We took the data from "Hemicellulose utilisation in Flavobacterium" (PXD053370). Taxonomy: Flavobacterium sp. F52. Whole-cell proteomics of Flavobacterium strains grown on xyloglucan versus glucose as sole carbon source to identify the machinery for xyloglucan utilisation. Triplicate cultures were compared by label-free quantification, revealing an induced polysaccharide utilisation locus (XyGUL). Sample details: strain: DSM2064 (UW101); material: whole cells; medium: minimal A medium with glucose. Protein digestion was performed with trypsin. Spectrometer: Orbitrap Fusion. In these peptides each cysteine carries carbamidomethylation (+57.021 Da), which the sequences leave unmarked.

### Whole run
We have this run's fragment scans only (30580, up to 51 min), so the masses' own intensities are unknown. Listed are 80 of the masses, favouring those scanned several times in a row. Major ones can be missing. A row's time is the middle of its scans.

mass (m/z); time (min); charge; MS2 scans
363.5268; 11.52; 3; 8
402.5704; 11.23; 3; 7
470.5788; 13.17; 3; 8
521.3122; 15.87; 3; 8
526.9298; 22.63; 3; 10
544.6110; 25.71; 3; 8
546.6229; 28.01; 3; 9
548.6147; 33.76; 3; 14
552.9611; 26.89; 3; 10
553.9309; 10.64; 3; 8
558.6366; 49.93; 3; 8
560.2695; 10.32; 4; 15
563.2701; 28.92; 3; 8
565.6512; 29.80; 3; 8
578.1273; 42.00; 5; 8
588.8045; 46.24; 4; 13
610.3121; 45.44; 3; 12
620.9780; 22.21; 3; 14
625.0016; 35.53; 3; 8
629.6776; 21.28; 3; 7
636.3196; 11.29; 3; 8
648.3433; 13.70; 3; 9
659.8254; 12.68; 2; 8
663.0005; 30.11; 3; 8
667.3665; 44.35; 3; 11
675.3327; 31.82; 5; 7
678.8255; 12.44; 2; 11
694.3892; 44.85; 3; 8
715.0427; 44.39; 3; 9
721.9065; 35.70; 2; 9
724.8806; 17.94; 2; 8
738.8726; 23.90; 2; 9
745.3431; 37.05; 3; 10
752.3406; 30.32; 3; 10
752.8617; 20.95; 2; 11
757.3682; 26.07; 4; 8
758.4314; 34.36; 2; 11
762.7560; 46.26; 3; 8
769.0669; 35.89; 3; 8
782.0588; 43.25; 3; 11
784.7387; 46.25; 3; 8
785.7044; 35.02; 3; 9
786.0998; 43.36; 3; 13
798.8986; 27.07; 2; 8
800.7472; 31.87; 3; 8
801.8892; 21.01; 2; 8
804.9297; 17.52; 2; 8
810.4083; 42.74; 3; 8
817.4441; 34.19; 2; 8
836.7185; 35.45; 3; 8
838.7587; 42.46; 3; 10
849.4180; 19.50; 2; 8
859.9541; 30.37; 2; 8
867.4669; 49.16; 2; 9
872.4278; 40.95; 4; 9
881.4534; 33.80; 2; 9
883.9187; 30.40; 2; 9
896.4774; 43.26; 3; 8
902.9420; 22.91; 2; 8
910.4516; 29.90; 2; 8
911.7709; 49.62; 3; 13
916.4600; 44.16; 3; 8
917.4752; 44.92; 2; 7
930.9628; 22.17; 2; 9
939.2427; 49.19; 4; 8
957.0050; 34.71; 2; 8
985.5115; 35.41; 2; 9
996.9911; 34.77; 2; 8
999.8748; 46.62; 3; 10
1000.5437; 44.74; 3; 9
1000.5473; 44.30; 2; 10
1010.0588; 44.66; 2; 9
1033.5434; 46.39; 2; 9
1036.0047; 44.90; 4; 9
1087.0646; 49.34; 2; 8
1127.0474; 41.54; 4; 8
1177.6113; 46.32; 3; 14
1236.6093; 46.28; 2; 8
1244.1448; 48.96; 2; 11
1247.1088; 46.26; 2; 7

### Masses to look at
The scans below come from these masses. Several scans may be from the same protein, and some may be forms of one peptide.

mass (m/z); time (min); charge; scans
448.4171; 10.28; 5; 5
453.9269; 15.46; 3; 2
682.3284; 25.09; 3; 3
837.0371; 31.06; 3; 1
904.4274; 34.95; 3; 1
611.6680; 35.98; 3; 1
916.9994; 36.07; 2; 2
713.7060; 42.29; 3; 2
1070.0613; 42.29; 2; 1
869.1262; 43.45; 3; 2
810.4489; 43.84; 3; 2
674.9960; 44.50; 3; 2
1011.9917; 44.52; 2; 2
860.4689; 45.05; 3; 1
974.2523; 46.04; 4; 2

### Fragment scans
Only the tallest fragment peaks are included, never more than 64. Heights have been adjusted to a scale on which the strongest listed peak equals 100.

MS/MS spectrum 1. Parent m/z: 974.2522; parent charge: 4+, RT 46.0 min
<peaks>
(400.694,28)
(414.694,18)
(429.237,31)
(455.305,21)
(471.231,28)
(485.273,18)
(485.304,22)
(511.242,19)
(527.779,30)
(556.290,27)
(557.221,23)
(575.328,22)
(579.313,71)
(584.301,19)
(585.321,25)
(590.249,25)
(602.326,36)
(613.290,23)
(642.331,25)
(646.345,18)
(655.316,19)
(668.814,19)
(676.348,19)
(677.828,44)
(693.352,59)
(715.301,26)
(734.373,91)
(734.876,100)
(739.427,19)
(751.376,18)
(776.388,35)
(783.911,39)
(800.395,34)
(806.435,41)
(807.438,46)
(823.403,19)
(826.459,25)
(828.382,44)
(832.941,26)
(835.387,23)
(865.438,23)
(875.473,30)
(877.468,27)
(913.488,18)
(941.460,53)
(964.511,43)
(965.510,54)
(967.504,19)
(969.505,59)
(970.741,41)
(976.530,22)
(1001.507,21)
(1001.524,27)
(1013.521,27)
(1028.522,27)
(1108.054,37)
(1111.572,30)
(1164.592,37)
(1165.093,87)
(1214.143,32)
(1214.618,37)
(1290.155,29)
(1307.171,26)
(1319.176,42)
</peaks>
Ranked matches: {"GGKDDQNLILLDNAVLYNPQHFLGFFSAINPYTAK": "fairly high, 90%"}
Marked peaks: 414.694 is b8(2+), 471.231 is b9(2+), 527.779 is b10(2+), 556.290 is y10(2+), 575.328 is b11-H2O(2+), 579.313 is y5, 693.352 is y6, 715.301 is b7, 734.373 is b14(2+), 734.876 is b14(2+) iso1, 783.911 is b15(2+), 806.435 is y7, 828.382 is b8, 877.468 is y8, 913.488 is b17-NH3(2+), 941.460 is b9, 964.511 is y9, 969.505 is y17(2+), 1108.054 is y19(2+), 1111.572 is y10, 1164.592 is y20(2+), 1165.093 is y20(2+) iso1, 1214.143 is y21(2+), 1290.155 is b23(2+)

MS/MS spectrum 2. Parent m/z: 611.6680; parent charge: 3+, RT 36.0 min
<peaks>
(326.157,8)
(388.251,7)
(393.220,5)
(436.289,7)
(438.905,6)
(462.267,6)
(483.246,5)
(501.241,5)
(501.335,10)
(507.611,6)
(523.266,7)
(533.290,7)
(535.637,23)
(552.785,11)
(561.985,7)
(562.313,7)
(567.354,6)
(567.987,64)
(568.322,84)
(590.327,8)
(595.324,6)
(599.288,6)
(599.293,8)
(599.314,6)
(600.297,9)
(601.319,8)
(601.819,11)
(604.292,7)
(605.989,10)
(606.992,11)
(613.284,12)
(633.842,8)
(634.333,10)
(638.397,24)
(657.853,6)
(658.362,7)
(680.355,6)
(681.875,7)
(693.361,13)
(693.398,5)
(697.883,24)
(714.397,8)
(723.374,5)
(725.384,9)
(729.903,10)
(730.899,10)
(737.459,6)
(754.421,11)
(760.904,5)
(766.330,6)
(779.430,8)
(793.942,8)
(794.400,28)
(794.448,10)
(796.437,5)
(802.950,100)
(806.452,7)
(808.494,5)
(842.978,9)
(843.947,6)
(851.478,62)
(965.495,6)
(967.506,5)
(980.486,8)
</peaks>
Ranked matches: {"MPPLKLDDDAVHLLQK": "high, 99%"}
Marked peaks: 326.157 is b3, 388.251 is y3, 436.289 is int PPLK, 462.267 is y8(2+), 501.335 is y4, 535.637 is y14(3+), 567.987 is y15(3+), 568.322 is y15(3+) iso1, 605.989 is prec-NH3(3+), 633.842 is y11(2+), 638.397 is y5, 697.883 is y12(2+), 723.374 is b13(2+), 737.459 is y6, 754.421 is y13(2+), 793.942 is y14-H2O(2+), 794.448 is y14-NH3(2+), 802.950 is y14(2+), 808.494 is y7, 842.978 is y15-NH3(2+), 843.947 is b15(2+), 851.478 is y15(2+)

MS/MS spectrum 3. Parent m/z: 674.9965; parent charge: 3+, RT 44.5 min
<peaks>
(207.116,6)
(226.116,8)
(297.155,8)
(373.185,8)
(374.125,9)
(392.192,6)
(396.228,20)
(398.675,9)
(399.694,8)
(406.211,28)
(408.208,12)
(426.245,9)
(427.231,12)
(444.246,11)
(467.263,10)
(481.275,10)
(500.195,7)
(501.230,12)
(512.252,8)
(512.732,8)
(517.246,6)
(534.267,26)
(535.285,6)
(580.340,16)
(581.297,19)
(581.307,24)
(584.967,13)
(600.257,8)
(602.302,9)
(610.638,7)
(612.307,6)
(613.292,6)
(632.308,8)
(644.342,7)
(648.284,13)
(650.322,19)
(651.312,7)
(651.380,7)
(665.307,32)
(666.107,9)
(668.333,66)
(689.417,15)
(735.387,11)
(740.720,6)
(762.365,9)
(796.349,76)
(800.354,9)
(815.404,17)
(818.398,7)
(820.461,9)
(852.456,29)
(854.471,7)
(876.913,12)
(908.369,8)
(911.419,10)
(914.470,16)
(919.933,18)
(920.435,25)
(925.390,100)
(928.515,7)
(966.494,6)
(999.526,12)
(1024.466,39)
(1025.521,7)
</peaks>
Ranked matches: {"ALPQAVANSFVEMMQMQK": "high, 99%"}
Protein: N-succinylornithine carbamoyltransferase (argF', A0A444W015, Flavobacterium anhuiense)
Marked peaks: 226.116 is int PQ, 297.155 is int PQA, 398.675 is y6(2+), 406.211 is y3, 467.263 is int PQAVA, 481.275 is b5, 512.732 is y8(2+), 517.246 is y4-NH3, 534.267 is y4, 580.340 is b6, 648.284 is y5-NH3, 651.380 is b7, 665.307 is y5, 796.349 is y6, 852.456 is b9, 908.369 is y7-NH3, 911.419 is y16-NH3(2+), 919.933 is y16(2+), 920.435 is y16(2+) iso1, 925.390 is y7, 999.526 is b10, 1024.466 is y8

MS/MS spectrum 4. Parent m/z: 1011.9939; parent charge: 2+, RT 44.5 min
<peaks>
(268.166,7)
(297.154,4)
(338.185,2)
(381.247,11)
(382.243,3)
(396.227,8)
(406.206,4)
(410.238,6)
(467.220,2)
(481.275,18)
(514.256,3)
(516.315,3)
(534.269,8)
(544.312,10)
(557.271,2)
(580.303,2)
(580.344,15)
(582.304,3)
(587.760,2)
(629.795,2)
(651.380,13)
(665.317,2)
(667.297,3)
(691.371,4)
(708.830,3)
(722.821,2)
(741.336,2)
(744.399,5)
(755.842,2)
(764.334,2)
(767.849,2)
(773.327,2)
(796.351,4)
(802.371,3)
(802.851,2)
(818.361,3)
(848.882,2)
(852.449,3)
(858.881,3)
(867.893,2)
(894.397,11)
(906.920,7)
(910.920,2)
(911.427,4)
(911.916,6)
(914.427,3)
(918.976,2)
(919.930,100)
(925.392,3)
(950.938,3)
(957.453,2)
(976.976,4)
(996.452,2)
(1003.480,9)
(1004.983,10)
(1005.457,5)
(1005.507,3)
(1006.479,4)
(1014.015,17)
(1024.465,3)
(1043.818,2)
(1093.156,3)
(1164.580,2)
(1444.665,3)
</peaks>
The same neutral mass as scan 3, in a different charge state and at about the same time. Recurring here: that scan's b7, b9, y3, y4, y6, y7, y8 and y16(2+).
Ranked matches: {"ALPQAVANSFVEMMQMQK": "high, 99%"}
Protein: N-succinylornithine carbamoyltransferase (argF', A0A444W015, Flavobacterium anhuiense)
Marked peaks: 297.154 is int PQA, 382.243 is a4, 406.206 is y3, 410.238 is b4, 481.275 is b5, 534.269 is y4, 580.344 is b6, 651.380 is b7, 796.351 is y6, 852.449 is b9, 910.920 is y16-H2O(2+), 911.427 is y16-H2O(2+) iso1, 919.930 is y16(2+), 925.392 is y7, 1003.480 is prec-NH3(2+), 1024.465 is y8

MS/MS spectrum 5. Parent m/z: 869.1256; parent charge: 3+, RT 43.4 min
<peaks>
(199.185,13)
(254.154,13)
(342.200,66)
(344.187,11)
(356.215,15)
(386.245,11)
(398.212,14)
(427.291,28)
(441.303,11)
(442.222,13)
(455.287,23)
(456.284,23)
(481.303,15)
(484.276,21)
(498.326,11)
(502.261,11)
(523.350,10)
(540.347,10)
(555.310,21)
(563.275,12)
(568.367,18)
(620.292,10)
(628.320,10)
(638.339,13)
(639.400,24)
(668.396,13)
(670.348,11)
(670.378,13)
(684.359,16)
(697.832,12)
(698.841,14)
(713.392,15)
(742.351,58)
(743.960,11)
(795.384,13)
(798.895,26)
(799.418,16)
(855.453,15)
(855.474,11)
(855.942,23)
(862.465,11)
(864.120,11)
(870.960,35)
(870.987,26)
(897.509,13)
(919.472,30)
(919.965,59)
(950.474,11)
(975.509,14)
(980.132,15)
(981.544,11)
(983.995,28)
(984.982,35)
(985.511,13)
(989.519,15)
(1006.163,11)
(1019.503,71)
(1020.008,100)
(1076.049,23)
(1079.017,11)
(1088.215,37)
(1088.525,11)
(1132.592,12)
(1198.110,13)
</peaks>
Ranked matches: {"VLELLAEGALLPNFTQTEFDKEK": "fairly high, 90%"}
Marked peaks: 342.200 is b3, 356.215 is int LEL, 386.245 is y3-H2O, 427.291 is a4, 455.287 is b4, 563.275 is y9(2+), 568.367 is b5, 639.400 is b6, 742.351 is y12(2+), 795.384 is y6, 798.895 is y13(2+), 855.453 is y14(2+), 919.472 is y16(2+), 983.995 is y17(2+), 1019.503 is y18(2+), 1020.008 is y18(2+) iso1, 1076.049 is y19(2+), 1132.592 is y20(2+)

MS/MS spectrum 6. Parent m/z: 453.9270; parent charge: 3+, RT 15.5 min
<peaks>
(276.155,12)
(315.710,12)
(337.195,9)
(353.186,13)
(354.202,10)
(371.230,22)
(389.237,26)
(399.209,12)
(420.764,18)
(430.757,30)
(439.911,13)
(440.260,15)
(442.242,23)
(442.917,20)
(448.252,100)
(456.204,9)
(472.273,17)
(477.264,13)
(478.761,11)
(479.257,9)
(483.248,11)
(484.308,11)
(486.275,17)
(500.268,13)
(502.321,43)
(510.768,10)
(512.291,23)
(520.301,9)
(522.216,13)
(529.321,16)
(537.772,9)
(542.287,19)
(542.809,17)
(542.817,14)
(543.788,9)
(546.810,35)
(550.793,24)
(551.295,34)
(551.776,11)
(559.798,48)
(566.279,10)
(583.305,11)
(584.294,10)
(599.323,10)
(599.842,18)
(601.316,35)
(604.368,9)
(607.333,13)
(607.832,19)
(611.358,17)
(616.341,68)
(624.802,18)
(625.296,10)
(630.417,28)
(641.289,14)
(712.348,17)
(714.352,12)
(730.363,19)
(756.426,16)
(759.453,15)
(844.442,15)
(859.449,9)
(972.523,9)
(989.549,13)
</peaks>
Ranked matches: {"KIEETEKLIEK": "high, 99%"}
Protein: Probable ATP-binding protein YbiT (yheS_1, A0AAC9CY64, Flavobacterium anhuiense)
Marked peaks: 276.155 is y2, 315.710 is y5(2+), 354.202 is b3-NH3, 371.230 is b3, 389.237 is y3, 430.757 is y7(2+), 448.252 is prec-NH3(3+), 472.273 is a4, 477.264 is b8-H2O(2+), 483.248 is b4-NH3, 484.308 is y4-H2O, 486.275 is b8(2+), 500.268 is b4, 502.321 is y4, 542.817 is b9(2+), 550.793 is y9-H2O(2+), 551.295 is y9-NH3(2+), 559.798 is y9(2+), 583.305 is b5-H2O, 584.294 is b5-NH3, 601.316 is b5, 607.333 is b10(2+), 607.832 is y10-NH3(2+), 616.341 is y10(2+), 630.417 is y5, 712.348 is b6-H2O, 730.363 is b6, 759.453 is y6, 972.523 is y8-NH3, 989.549 is y8

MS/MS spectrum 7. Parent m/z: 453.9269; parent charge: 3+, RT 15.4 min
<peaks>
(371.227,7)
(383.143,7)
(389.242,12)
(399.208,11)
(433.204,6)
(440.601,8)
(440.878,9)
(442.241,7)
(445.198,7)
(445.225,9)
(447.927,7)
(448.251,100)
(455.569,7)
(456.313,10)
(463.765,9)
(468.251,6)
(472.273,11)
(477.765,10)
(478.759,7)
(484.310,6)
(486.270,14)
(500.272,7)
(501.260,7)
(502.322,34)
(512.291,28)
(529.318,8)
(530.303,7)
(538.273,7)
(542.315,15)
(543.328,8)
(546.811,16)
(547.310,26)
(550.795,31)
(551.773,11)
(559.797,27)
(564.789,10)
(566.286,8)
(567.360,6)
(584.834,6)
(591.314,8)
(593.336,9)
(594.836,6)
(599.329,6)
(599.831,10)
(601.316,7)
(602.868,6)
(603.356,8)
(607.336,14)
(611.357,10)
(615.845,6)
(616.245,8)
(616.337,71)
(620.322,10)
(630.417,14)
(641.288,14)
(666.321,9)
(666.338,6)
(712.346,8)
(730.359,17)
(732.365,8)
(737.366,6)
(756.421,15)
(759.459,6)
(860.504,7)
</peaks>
The same precursor as scan 6 and at about the same time. Shared peaks include scan 6's b8(2+), b10(2+), y3, y4, y5, y6, y9(2+) and y10(2+).
Ranked matches: {"KIEETEKLIEK": "high, 99%"}
Protein: Probable ATP-binding protein YbiT (yheS_1, A0AAC9CY64, Flavobacterium anhuiense)
Marked peaks: 371.227 is b3, 389.242 is y3, 447.927 is prec-H2O(3+), 448.251 is prec-NH3(3+), 472.273 is a4, 484.310 is y4-H2O, 486.270 is b8(2+), 500.272 is b4, 502.322 is y4, 550.795 is y9-H2O(2+), 559.797 is y9(2+), 601.316 is b5, 607.336 is b10(2+), 616.337 is y10(2+), 630.417 is y5, 712.346 is b6-H2O, 730.359 is b6, 759.459 is y6, 860.504 is y7

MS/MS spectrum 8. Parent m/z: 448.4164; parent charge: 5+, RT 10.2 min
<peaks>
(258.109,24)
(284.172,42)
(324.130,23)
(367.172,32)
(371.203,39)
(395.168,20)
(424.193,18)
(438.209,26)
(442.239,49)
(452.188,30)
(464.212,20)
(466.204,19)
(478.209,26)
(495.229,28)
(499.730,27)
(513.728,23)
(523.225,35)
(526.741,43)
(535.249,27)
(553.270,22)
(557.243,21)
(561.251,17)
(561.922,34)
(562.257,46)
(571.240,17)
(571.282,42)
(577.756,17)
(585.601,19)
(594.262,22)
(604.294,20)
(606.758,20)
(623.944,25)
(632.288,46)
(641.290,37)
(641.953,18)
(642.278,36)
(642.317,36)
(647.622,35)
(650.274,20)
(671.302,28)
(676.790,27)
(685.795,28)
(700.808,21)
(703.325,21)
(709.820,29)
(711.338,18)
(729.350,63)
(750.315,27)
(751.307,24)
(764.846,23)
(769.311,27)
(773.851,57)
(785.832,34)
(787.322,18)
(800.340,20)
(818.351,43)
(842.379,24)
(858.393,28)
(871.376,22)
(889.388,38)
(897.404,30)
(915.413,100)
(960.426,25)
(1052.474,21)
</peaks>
Ranked matches: {"ILAADAHGAHGTAHGESAEASHK": "high, 99%"}
Marked peaks: 258.109 is int AAD, 284.172 is y2, 324.130 is int DAH, 367.172 is int AHGT, 371.203 is y3, 395.168 is int ADAH, 442.239 is y4, 526.741 is y10(2+), 553.270 is y5-H2O, 561.922 is y17(3+), 562.257 is y11(2+), 571.282 is y5, 585.601 is y18(3+), 623.944 is y19(3+), 632.288 is y13-H2O(2+), 641.290 is y13(2+), 642.317 is y6, 647.622 is y20(3+), 671.302 is y21(3+), 709.820 is y14(2+), 711.338 is y7-H2O, 729.350 is y7, 764.846 is y16-H2O(2+), 773.851 is y16(2+), 842.379 is y17(2+), 858.393 is y8, 897.404 is y9-H2O, 915.413 is y9, 1052.474 is y10

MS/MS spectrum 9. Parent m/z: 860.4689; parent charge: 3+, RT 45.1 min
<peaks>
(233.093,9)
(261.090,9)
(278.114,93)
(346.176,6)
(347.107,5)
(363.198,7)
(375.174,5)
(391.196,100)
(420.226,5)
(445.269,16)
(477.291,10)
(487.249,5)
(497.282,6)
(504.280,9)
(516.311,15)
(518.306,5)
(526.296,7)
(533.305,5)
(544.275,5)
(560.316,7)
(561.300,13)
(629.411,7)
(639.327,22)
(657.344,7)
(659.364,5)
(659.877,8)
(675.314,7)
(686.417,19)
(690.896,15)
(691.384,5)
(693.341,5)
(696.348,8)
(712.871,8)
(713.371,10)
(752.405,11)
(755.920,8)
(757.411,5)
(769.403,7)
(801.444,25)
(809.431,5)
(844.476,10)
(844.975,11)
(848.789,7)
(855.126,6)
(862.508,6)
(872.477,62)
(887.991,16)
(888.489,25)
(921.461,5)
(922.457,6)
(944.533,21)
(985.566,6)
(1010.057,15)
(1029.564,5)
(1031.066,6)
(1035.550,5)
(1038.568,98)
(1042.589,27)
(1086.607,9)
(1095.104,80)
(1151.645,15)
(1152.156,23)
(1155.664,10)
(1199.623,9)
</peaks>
Ranked matches: {"YNIIGMISHLGPQLGIADGIALANK": "high, 99%"}
Protein: 2-oxoisovalerate dehydrogenase E1 component (SAMN02927916_2013, A0ABY0LNA9, Flavobacterium anhuiense)
Marked peaks: 261.090 is b2-NH3, 278.114 is b2, 363.198 is a3, 391.196 is b3, 445.269 is y4, 487.249 is b4-NH3, 504.280 is b4, 516.311 is y5, 533.305 is a5, 544.275 is b5-NH3, 561.300 is b5, 675.314 is b6-NH3, 686.417 is y7, 690.896 is y14(2+), 712.871 is b13(2+), 713.371 is b13(2+) iso1, 769.403 is b14(2+), 801.444 is y8, 844.476 is y17(2+), 844.975 is y17(2+) iso1, 872.477 is y9, 887.991 is y18(2+), 888.489 is y18(2+) iso1, 944.533 is y19(2+), 985.566 is y10, 1010.057 is y20(2+), 1029.564 is y21-H2O(2+), 1038.568 is y21(2+), 1042.589 is y11, 1086.607 is y22-NH3(2+), 1095.104 is y22(2+), 1151.645 is y23(2+), 1152.156 is y23(2+) iso1, 1155.664 is y12, 1199.623 is b11

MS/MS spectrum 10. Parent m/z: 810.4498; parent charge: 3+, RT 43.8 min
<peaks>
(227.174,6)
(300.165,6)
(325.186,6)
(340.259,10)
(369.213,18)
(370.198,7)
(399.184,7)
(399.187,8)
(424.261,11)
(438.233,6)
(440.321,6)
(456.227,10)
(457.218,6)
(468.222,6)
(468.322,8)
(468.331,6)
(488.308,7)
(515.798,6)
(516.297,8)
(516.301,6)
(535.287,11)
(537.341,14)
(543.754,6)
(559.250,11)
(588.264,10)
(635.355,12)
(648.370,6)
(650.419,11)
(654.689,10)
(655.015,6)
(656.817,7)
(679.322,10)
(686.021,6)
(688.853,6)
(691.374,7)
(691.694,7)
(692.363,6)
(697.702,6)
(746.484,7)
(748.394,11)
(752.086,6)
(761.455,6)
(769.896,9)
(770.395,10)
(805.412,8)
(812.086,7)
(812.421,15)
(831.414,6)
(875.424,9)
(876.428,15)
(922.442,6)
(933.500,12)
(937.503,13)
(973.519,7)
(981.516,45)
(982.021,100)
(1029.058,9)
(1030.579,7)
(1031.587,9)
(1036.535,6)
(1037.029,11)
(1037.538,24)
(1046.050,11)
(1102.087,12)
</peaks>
Ranked matches: {"LLLQPINVLLMDEPTNHLDIK": "fairly high, 90%"}
Protein: Probable ATP-binding protein YbiT (yheS_1, A0AAC9CY64, Flavobacterium anhuiense)
Marked peaks: 227.174 is b2, 340.259 is b3, 440.321 is a4, 468.322 is b4, 488.308 is y4, 656.817 is y11(2+), 769.896 is y13(2+), 770.395 is y13(2+) iso1, 937.503 is y8, 981.516 is y17(2+), 982.021 is y17(2+) iso1, 1036.535 is y18-H2O(2+), 1037.029 is y18-NH3(2+), 1037.538 is y18-NH3(2+) iso1, 1102.087 is y19(2+)

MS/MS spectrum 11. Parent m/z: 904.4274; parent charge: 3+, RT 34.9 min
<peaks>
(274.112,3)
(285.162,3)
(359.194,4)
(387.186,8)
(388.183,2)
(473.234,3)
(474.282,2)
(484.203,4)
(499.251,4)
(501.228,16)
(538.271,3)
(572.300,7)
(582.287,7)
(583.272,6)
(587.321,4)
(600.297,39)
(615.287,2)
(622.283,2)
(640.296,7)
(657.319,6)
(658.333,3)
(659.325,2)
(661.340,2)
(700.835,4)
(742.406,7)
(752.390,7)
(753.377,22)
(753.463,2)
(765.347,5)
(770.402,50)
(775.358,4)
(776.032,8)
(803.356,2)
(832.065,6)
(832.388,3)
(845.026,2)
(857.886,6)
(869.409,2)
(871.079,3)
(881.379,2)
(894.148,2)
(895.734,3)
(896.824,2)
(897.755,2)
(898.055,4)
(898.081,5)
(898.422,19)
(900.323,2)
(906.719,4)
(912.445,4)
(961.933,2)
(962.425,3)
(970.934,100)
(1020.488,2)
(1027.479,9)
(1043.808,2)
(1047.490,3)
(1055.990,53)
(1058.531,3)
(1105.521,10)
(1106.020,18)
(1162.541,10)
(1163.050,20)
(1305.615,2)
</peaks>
Ranked matches: not identified
A peptide near this m/z would explain some peaks: TDGLNVGLPEGQMGNSEVGHMNLGAGR, 3+, precursor 904.09. Ions: 387.186 is b4, 501.228 is b5, 600.297 is b6, 657.319 is b7, 770.402 is b8, 912.445 is y9

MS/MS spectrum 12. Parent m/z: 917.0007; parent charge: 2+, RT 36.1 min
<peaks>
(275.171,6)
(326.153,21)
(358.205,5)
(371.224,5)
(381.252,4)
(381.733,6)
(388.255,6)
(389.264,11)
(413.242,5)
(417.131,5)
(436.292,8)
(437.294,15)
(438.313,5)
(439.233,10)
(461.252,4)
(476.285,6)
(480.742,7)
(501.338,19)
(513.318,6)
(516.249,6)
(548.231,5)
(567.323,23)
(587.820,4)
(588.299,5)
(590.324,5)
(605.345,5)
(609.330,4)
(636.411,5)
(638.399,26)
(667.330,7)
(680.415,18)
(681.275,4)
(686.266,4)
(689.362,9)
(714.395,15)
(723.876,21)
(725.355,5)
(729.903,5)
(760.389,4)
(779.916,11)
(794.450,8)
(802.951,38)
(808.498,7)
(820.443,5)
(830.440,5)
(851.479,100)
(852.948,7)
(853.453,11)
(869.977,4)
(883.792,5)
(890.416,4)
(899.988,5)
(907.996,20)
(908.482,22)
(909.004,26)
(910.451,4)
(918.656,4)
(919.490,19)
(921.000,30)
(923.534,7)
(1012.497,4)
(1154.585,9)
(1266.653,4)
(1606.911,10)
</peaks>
The same neutral mass as scan 2, at another charge and at about the same time. Shared peaks include that scan's b3, y3, y4, y5, y7, y14(2+) and y15(2+).
Ranked matches: {"MPPLKLDDDAVHLLQK": "high, 99%"}
Marked peaks: 275.171 is y2, 326.153 is b3, 371.224 is y3-NH3, 388.255 is y3, 436.292 is int PPLK, 439.233 is b4, 501.338 is y4, 567.323 is b5, 638.399 is y5, 680.415 is b6, 689.362 is y12-NH3(2+), 779.916 is b14(2+), 794.450 is y14-NH3(2+), 802.951 is y14(2+), 808.498 is y7, 851.479 is y15(2+), 907.996 is prec-H2O(2+), 908.482 is prec-NH3(2+), 923.534 is y8, 1266.653 is y11

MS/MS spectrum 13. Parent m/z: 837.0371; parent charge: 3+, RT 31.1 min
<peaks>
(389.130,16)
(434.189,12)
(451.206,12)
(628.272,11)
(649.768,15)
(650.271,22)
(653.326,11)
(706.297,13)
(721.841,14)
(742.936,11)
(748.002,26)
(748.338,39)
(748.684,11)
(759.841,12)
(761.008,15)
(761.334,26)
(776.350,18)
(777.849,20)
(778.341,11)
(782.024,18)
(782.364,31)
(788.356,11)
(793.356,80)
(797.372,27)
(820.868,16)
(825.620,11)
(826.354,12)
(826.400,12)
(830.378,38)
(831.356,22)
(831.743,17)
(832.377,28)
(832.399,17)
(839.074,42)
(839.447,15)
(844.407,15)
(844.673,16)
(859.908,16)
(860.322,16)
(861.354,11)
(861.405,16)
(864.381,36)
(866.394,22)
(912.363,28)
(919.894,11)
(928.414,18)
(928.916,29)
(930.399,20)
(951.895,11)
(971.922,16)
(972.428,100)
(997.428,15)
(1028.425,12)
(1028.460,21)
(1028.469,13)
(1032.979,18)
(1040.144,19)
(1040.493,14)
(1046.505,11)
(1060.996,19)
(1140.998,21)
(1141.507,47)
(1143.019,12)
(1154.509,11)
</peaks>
Ranked matches: {"MPCGGGTQAGPFHSQTNEAWFTK": "low, 60%"}
Protein: 2-oxoisovalerate dehydrogenase E1 component (SAMN02927916_2013, A0ABY0LNA9, Flavobacterium anhuiense), if the peptide is right
Marked peaks: 389.130 is b3, 649.768 is b13(2+), 650.271 is b13(2+) iso1, 748.338 is y12(2+), 788.356 is y13-NH3(2+), 793.356 is y22(3+), 831.356 is prec-NH3(3+), 860.322 is b9, 1060.996 is y20(2+), 1140.998 is y21(2+), 1141.507 is y21(2+) iso1

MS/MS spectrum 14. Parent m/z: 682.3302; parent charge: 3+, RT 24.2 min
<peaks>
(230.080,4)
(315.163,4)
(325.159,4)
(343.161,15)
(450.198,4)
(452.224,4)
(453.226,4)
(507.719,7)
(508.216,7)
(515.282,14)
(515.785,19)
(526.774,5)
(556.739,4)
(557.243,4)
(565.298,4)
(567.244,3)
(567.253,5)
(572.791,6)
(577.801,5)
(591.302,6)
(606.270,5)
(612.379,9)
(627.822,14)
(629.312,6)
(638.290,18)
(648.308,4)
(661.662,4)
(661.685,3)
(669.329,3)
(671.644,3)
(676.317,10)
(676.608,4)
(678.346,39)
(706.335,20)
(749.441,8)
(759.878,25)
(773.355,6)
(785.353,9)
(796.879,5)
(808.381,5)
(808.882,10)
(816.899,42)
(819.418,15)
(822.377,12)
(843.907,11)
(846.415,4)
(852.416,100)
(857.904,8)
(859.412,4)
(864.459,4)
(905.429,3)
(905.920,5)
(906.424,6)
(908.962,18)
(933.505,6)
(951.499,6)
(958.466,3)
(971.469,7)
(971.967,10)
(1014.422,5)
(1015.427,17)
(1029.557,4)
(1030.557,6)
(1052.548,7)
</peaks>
Ranked matches: no reliable match
A peptide near this m/z would explain some peaks: ASGHVDAFNDPLIDNKDSK, 3+, precursor 681.66. Ions: 452.224 is b5, 567.253 is b6, 638.290 is b7, 706.335 is y6, 785.353 is b8, 819.418 is y7, 1014.422 is b10, 1029.557 is y9

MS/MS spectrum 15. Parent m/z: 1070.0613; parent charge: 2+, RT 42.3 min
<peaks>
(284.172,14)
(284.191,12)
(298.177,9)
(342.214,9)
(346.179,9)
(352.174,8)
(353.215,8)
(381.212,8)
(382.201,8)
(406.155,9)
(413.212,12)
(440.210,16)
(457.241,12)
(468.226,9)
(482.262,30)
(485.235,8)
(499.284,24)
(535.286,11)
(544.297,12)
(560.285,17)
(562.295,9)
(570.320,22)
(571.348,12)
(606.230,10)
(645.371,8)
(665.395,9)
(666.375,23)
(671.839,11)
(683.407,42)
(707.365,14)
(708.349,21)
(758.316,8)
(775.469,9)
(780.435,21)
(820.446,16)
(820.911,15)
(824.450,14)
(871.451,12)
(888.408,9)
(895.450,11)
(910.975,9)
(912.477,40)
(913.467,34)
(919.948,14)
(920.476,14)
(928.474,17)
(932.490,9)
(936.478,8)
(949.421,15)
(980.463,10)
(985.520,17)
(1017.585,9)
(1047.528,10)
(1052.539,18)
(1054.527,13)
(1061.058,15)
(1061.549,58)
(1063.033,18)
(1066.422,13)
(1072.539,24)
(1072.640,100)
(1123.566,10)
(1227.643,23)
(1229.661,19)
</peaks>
Ranked matches: {"GLLNTAINDPNPVLFFEHK": "high, 99%"}
Protein: 2-oxoisovalerate dehydrogenase E1 component (SAMN02927916_2013, A0ABY0LNA9, Flavobacterium anhuiense)
Marked peaks: 284.172 is y2, 284.191 is b3, 381.212 is b4-NH3, 413.212 is y3, 440.210 is int INDP, 482.262 is b5-NH3, 499.284 is b5, 560.285 is y4, 570.320 is b6, 665.395 is b7-H2O, 666.375 is b7-NH3, 671.839 is y11(2+), 683.407 is b7, 707.365 is y5, 780.435 is b8-NH3, 820.446 is y6, 820.911 is y14(2+), 871.451 is y15(2+), 895.450 is b9-NH3, 912.477 is b9, 919.948 is y16-NH3(2+), 928.474 is y16(2+), 1061.058 is prec-H2O(2+), 1061.549 is prec-NH3(2+), 1123.566 is b11, 1227.643 is y10

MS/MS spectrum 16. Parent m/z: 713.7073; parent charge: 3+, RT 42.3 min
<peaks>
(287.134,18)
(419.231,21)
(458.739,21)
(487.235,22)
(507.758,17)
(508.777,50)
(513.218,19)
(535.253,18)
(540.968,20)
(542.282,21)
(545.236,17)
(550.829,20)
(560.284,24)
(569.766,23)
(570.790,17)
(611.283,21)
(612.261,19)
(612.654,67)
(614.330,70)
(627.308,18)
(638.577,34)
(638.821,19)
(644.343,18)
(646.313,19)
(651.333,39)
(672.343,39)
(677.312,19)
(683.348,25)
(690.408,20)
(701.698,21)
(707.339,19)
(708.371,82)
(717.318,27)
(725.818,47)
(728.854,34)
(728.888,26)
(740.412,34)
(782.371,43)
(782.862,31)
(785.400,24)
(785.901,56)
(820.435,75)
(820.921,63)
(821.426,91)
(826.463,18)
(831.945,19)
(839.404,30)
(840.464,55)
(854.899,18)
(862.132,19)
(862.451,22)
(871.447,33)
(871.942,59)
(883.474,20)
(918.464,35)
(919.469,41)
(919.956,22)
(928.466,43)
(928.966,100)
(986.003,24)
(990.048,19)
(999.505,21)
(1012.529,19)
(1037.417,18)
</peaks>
Same neutral mass as scan 15, at another charge and at about the same time. Shared peaks include scan 15's y4, y6, y14(2+), y15(2+) and y16(2+).
Ranked matches: {"GLLNTAINDPNPVLFFEHK": "high, 99%"}
Protein: 2-oxoisovalerate dehydrogenase E1 component (SAMN02927916_2013, A0ABY0LNA9, Flavobacterium anhuiense)
Marked peaks: 287.134 is int NTA, 508.777 is y8(2+), 542.282 is y4-H2O, 560.284 is y4, 614.330 is y10(2+), 707.339 is y5, 728.854 is y12(2+), 785.400 is y13(2+), 820.435 is y6, 820.921 is y14(2+), 821.426 is y14(2+) iso1, 862.451 is y15-H2O(2+), 871.447 is y15(2+), 871.942 is y15(2+) iso1, 919.469 is y16-H2O(2+), 919.956 is y16-NH3(2+), 928.466 is y16(2+)

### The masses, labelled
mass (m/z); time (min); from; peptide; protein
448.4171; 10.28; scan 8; ILAADAHGAHGTAHGESAEASHK; -
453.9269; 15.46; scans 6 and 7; KIEETEKLIEK; Probable ATP-binding protein YbiT (A0AAC9CY64)
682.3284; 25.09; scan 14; no label; -
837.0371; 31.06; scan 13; MPCGGGTQAGPFHSQTNEAWFTK (uncertain); 2-oxoisovalerate dehydrogenase E1 component (A0ABY0LNA9), if the peptide is right
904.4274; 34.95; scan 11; no label; -
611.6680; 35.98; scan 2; MPPLKLDDDAVHLLQK; -
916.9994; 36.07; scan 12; MPPLKLDDDAVHLLQK; -
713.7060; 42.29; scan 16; GLLNTAINDPNPVLFFEHK; 2-oxoisovalerate dehydrogenase E1 component (A0ABY0LNA9)
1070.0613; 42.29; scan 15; GLLNTAINDPNPVLFFEHK; 2-oxoisovalerate dehydrogenase E1 component (A0ABY0LNA9)
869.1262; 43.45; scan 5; VLELLAEGALLPNFTQTEFDKEK; -
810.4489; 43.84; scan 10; LLLQPINVLLMDEPTNHLDIK; Probable ATP-binding protein YbiT (A0AAC9CY64)
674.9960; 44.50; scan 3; ALPQAVANSFVEMMQMQK; argF'
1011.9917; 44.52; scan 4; ALPQAVANSFVEMMQMQK; argF'
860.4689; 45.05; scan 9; YNIIGMISHLGPQLGIADGIALANK; 2-oxoisovalerate dehydrogenase E1 component (A0ABY0LNA9)
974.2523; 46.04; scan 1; GGKDDQNLILLDNAVLYNPQHFLGFFSAINPYTAK; -

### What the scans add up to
- Scans 6, 7 and 10: 2 peptides of Probable ATP-binding protein YbiT (yheS_1, A0AAC9CY64, Flavobacterium anhuiense). These scans cover residues 269-279 and 458-478 of its 640 residues.
- Scans 9, 15 and 16: 2 peptides of 2-oxoisovalerate dehydrogenase E1 component (SAMN02927916_2013, A0ABY0LNA9, Flavobacterium anhuiense). These scans cover residues 111-135 and 491-509 of its 658 residues. Scan 13 may belong here too.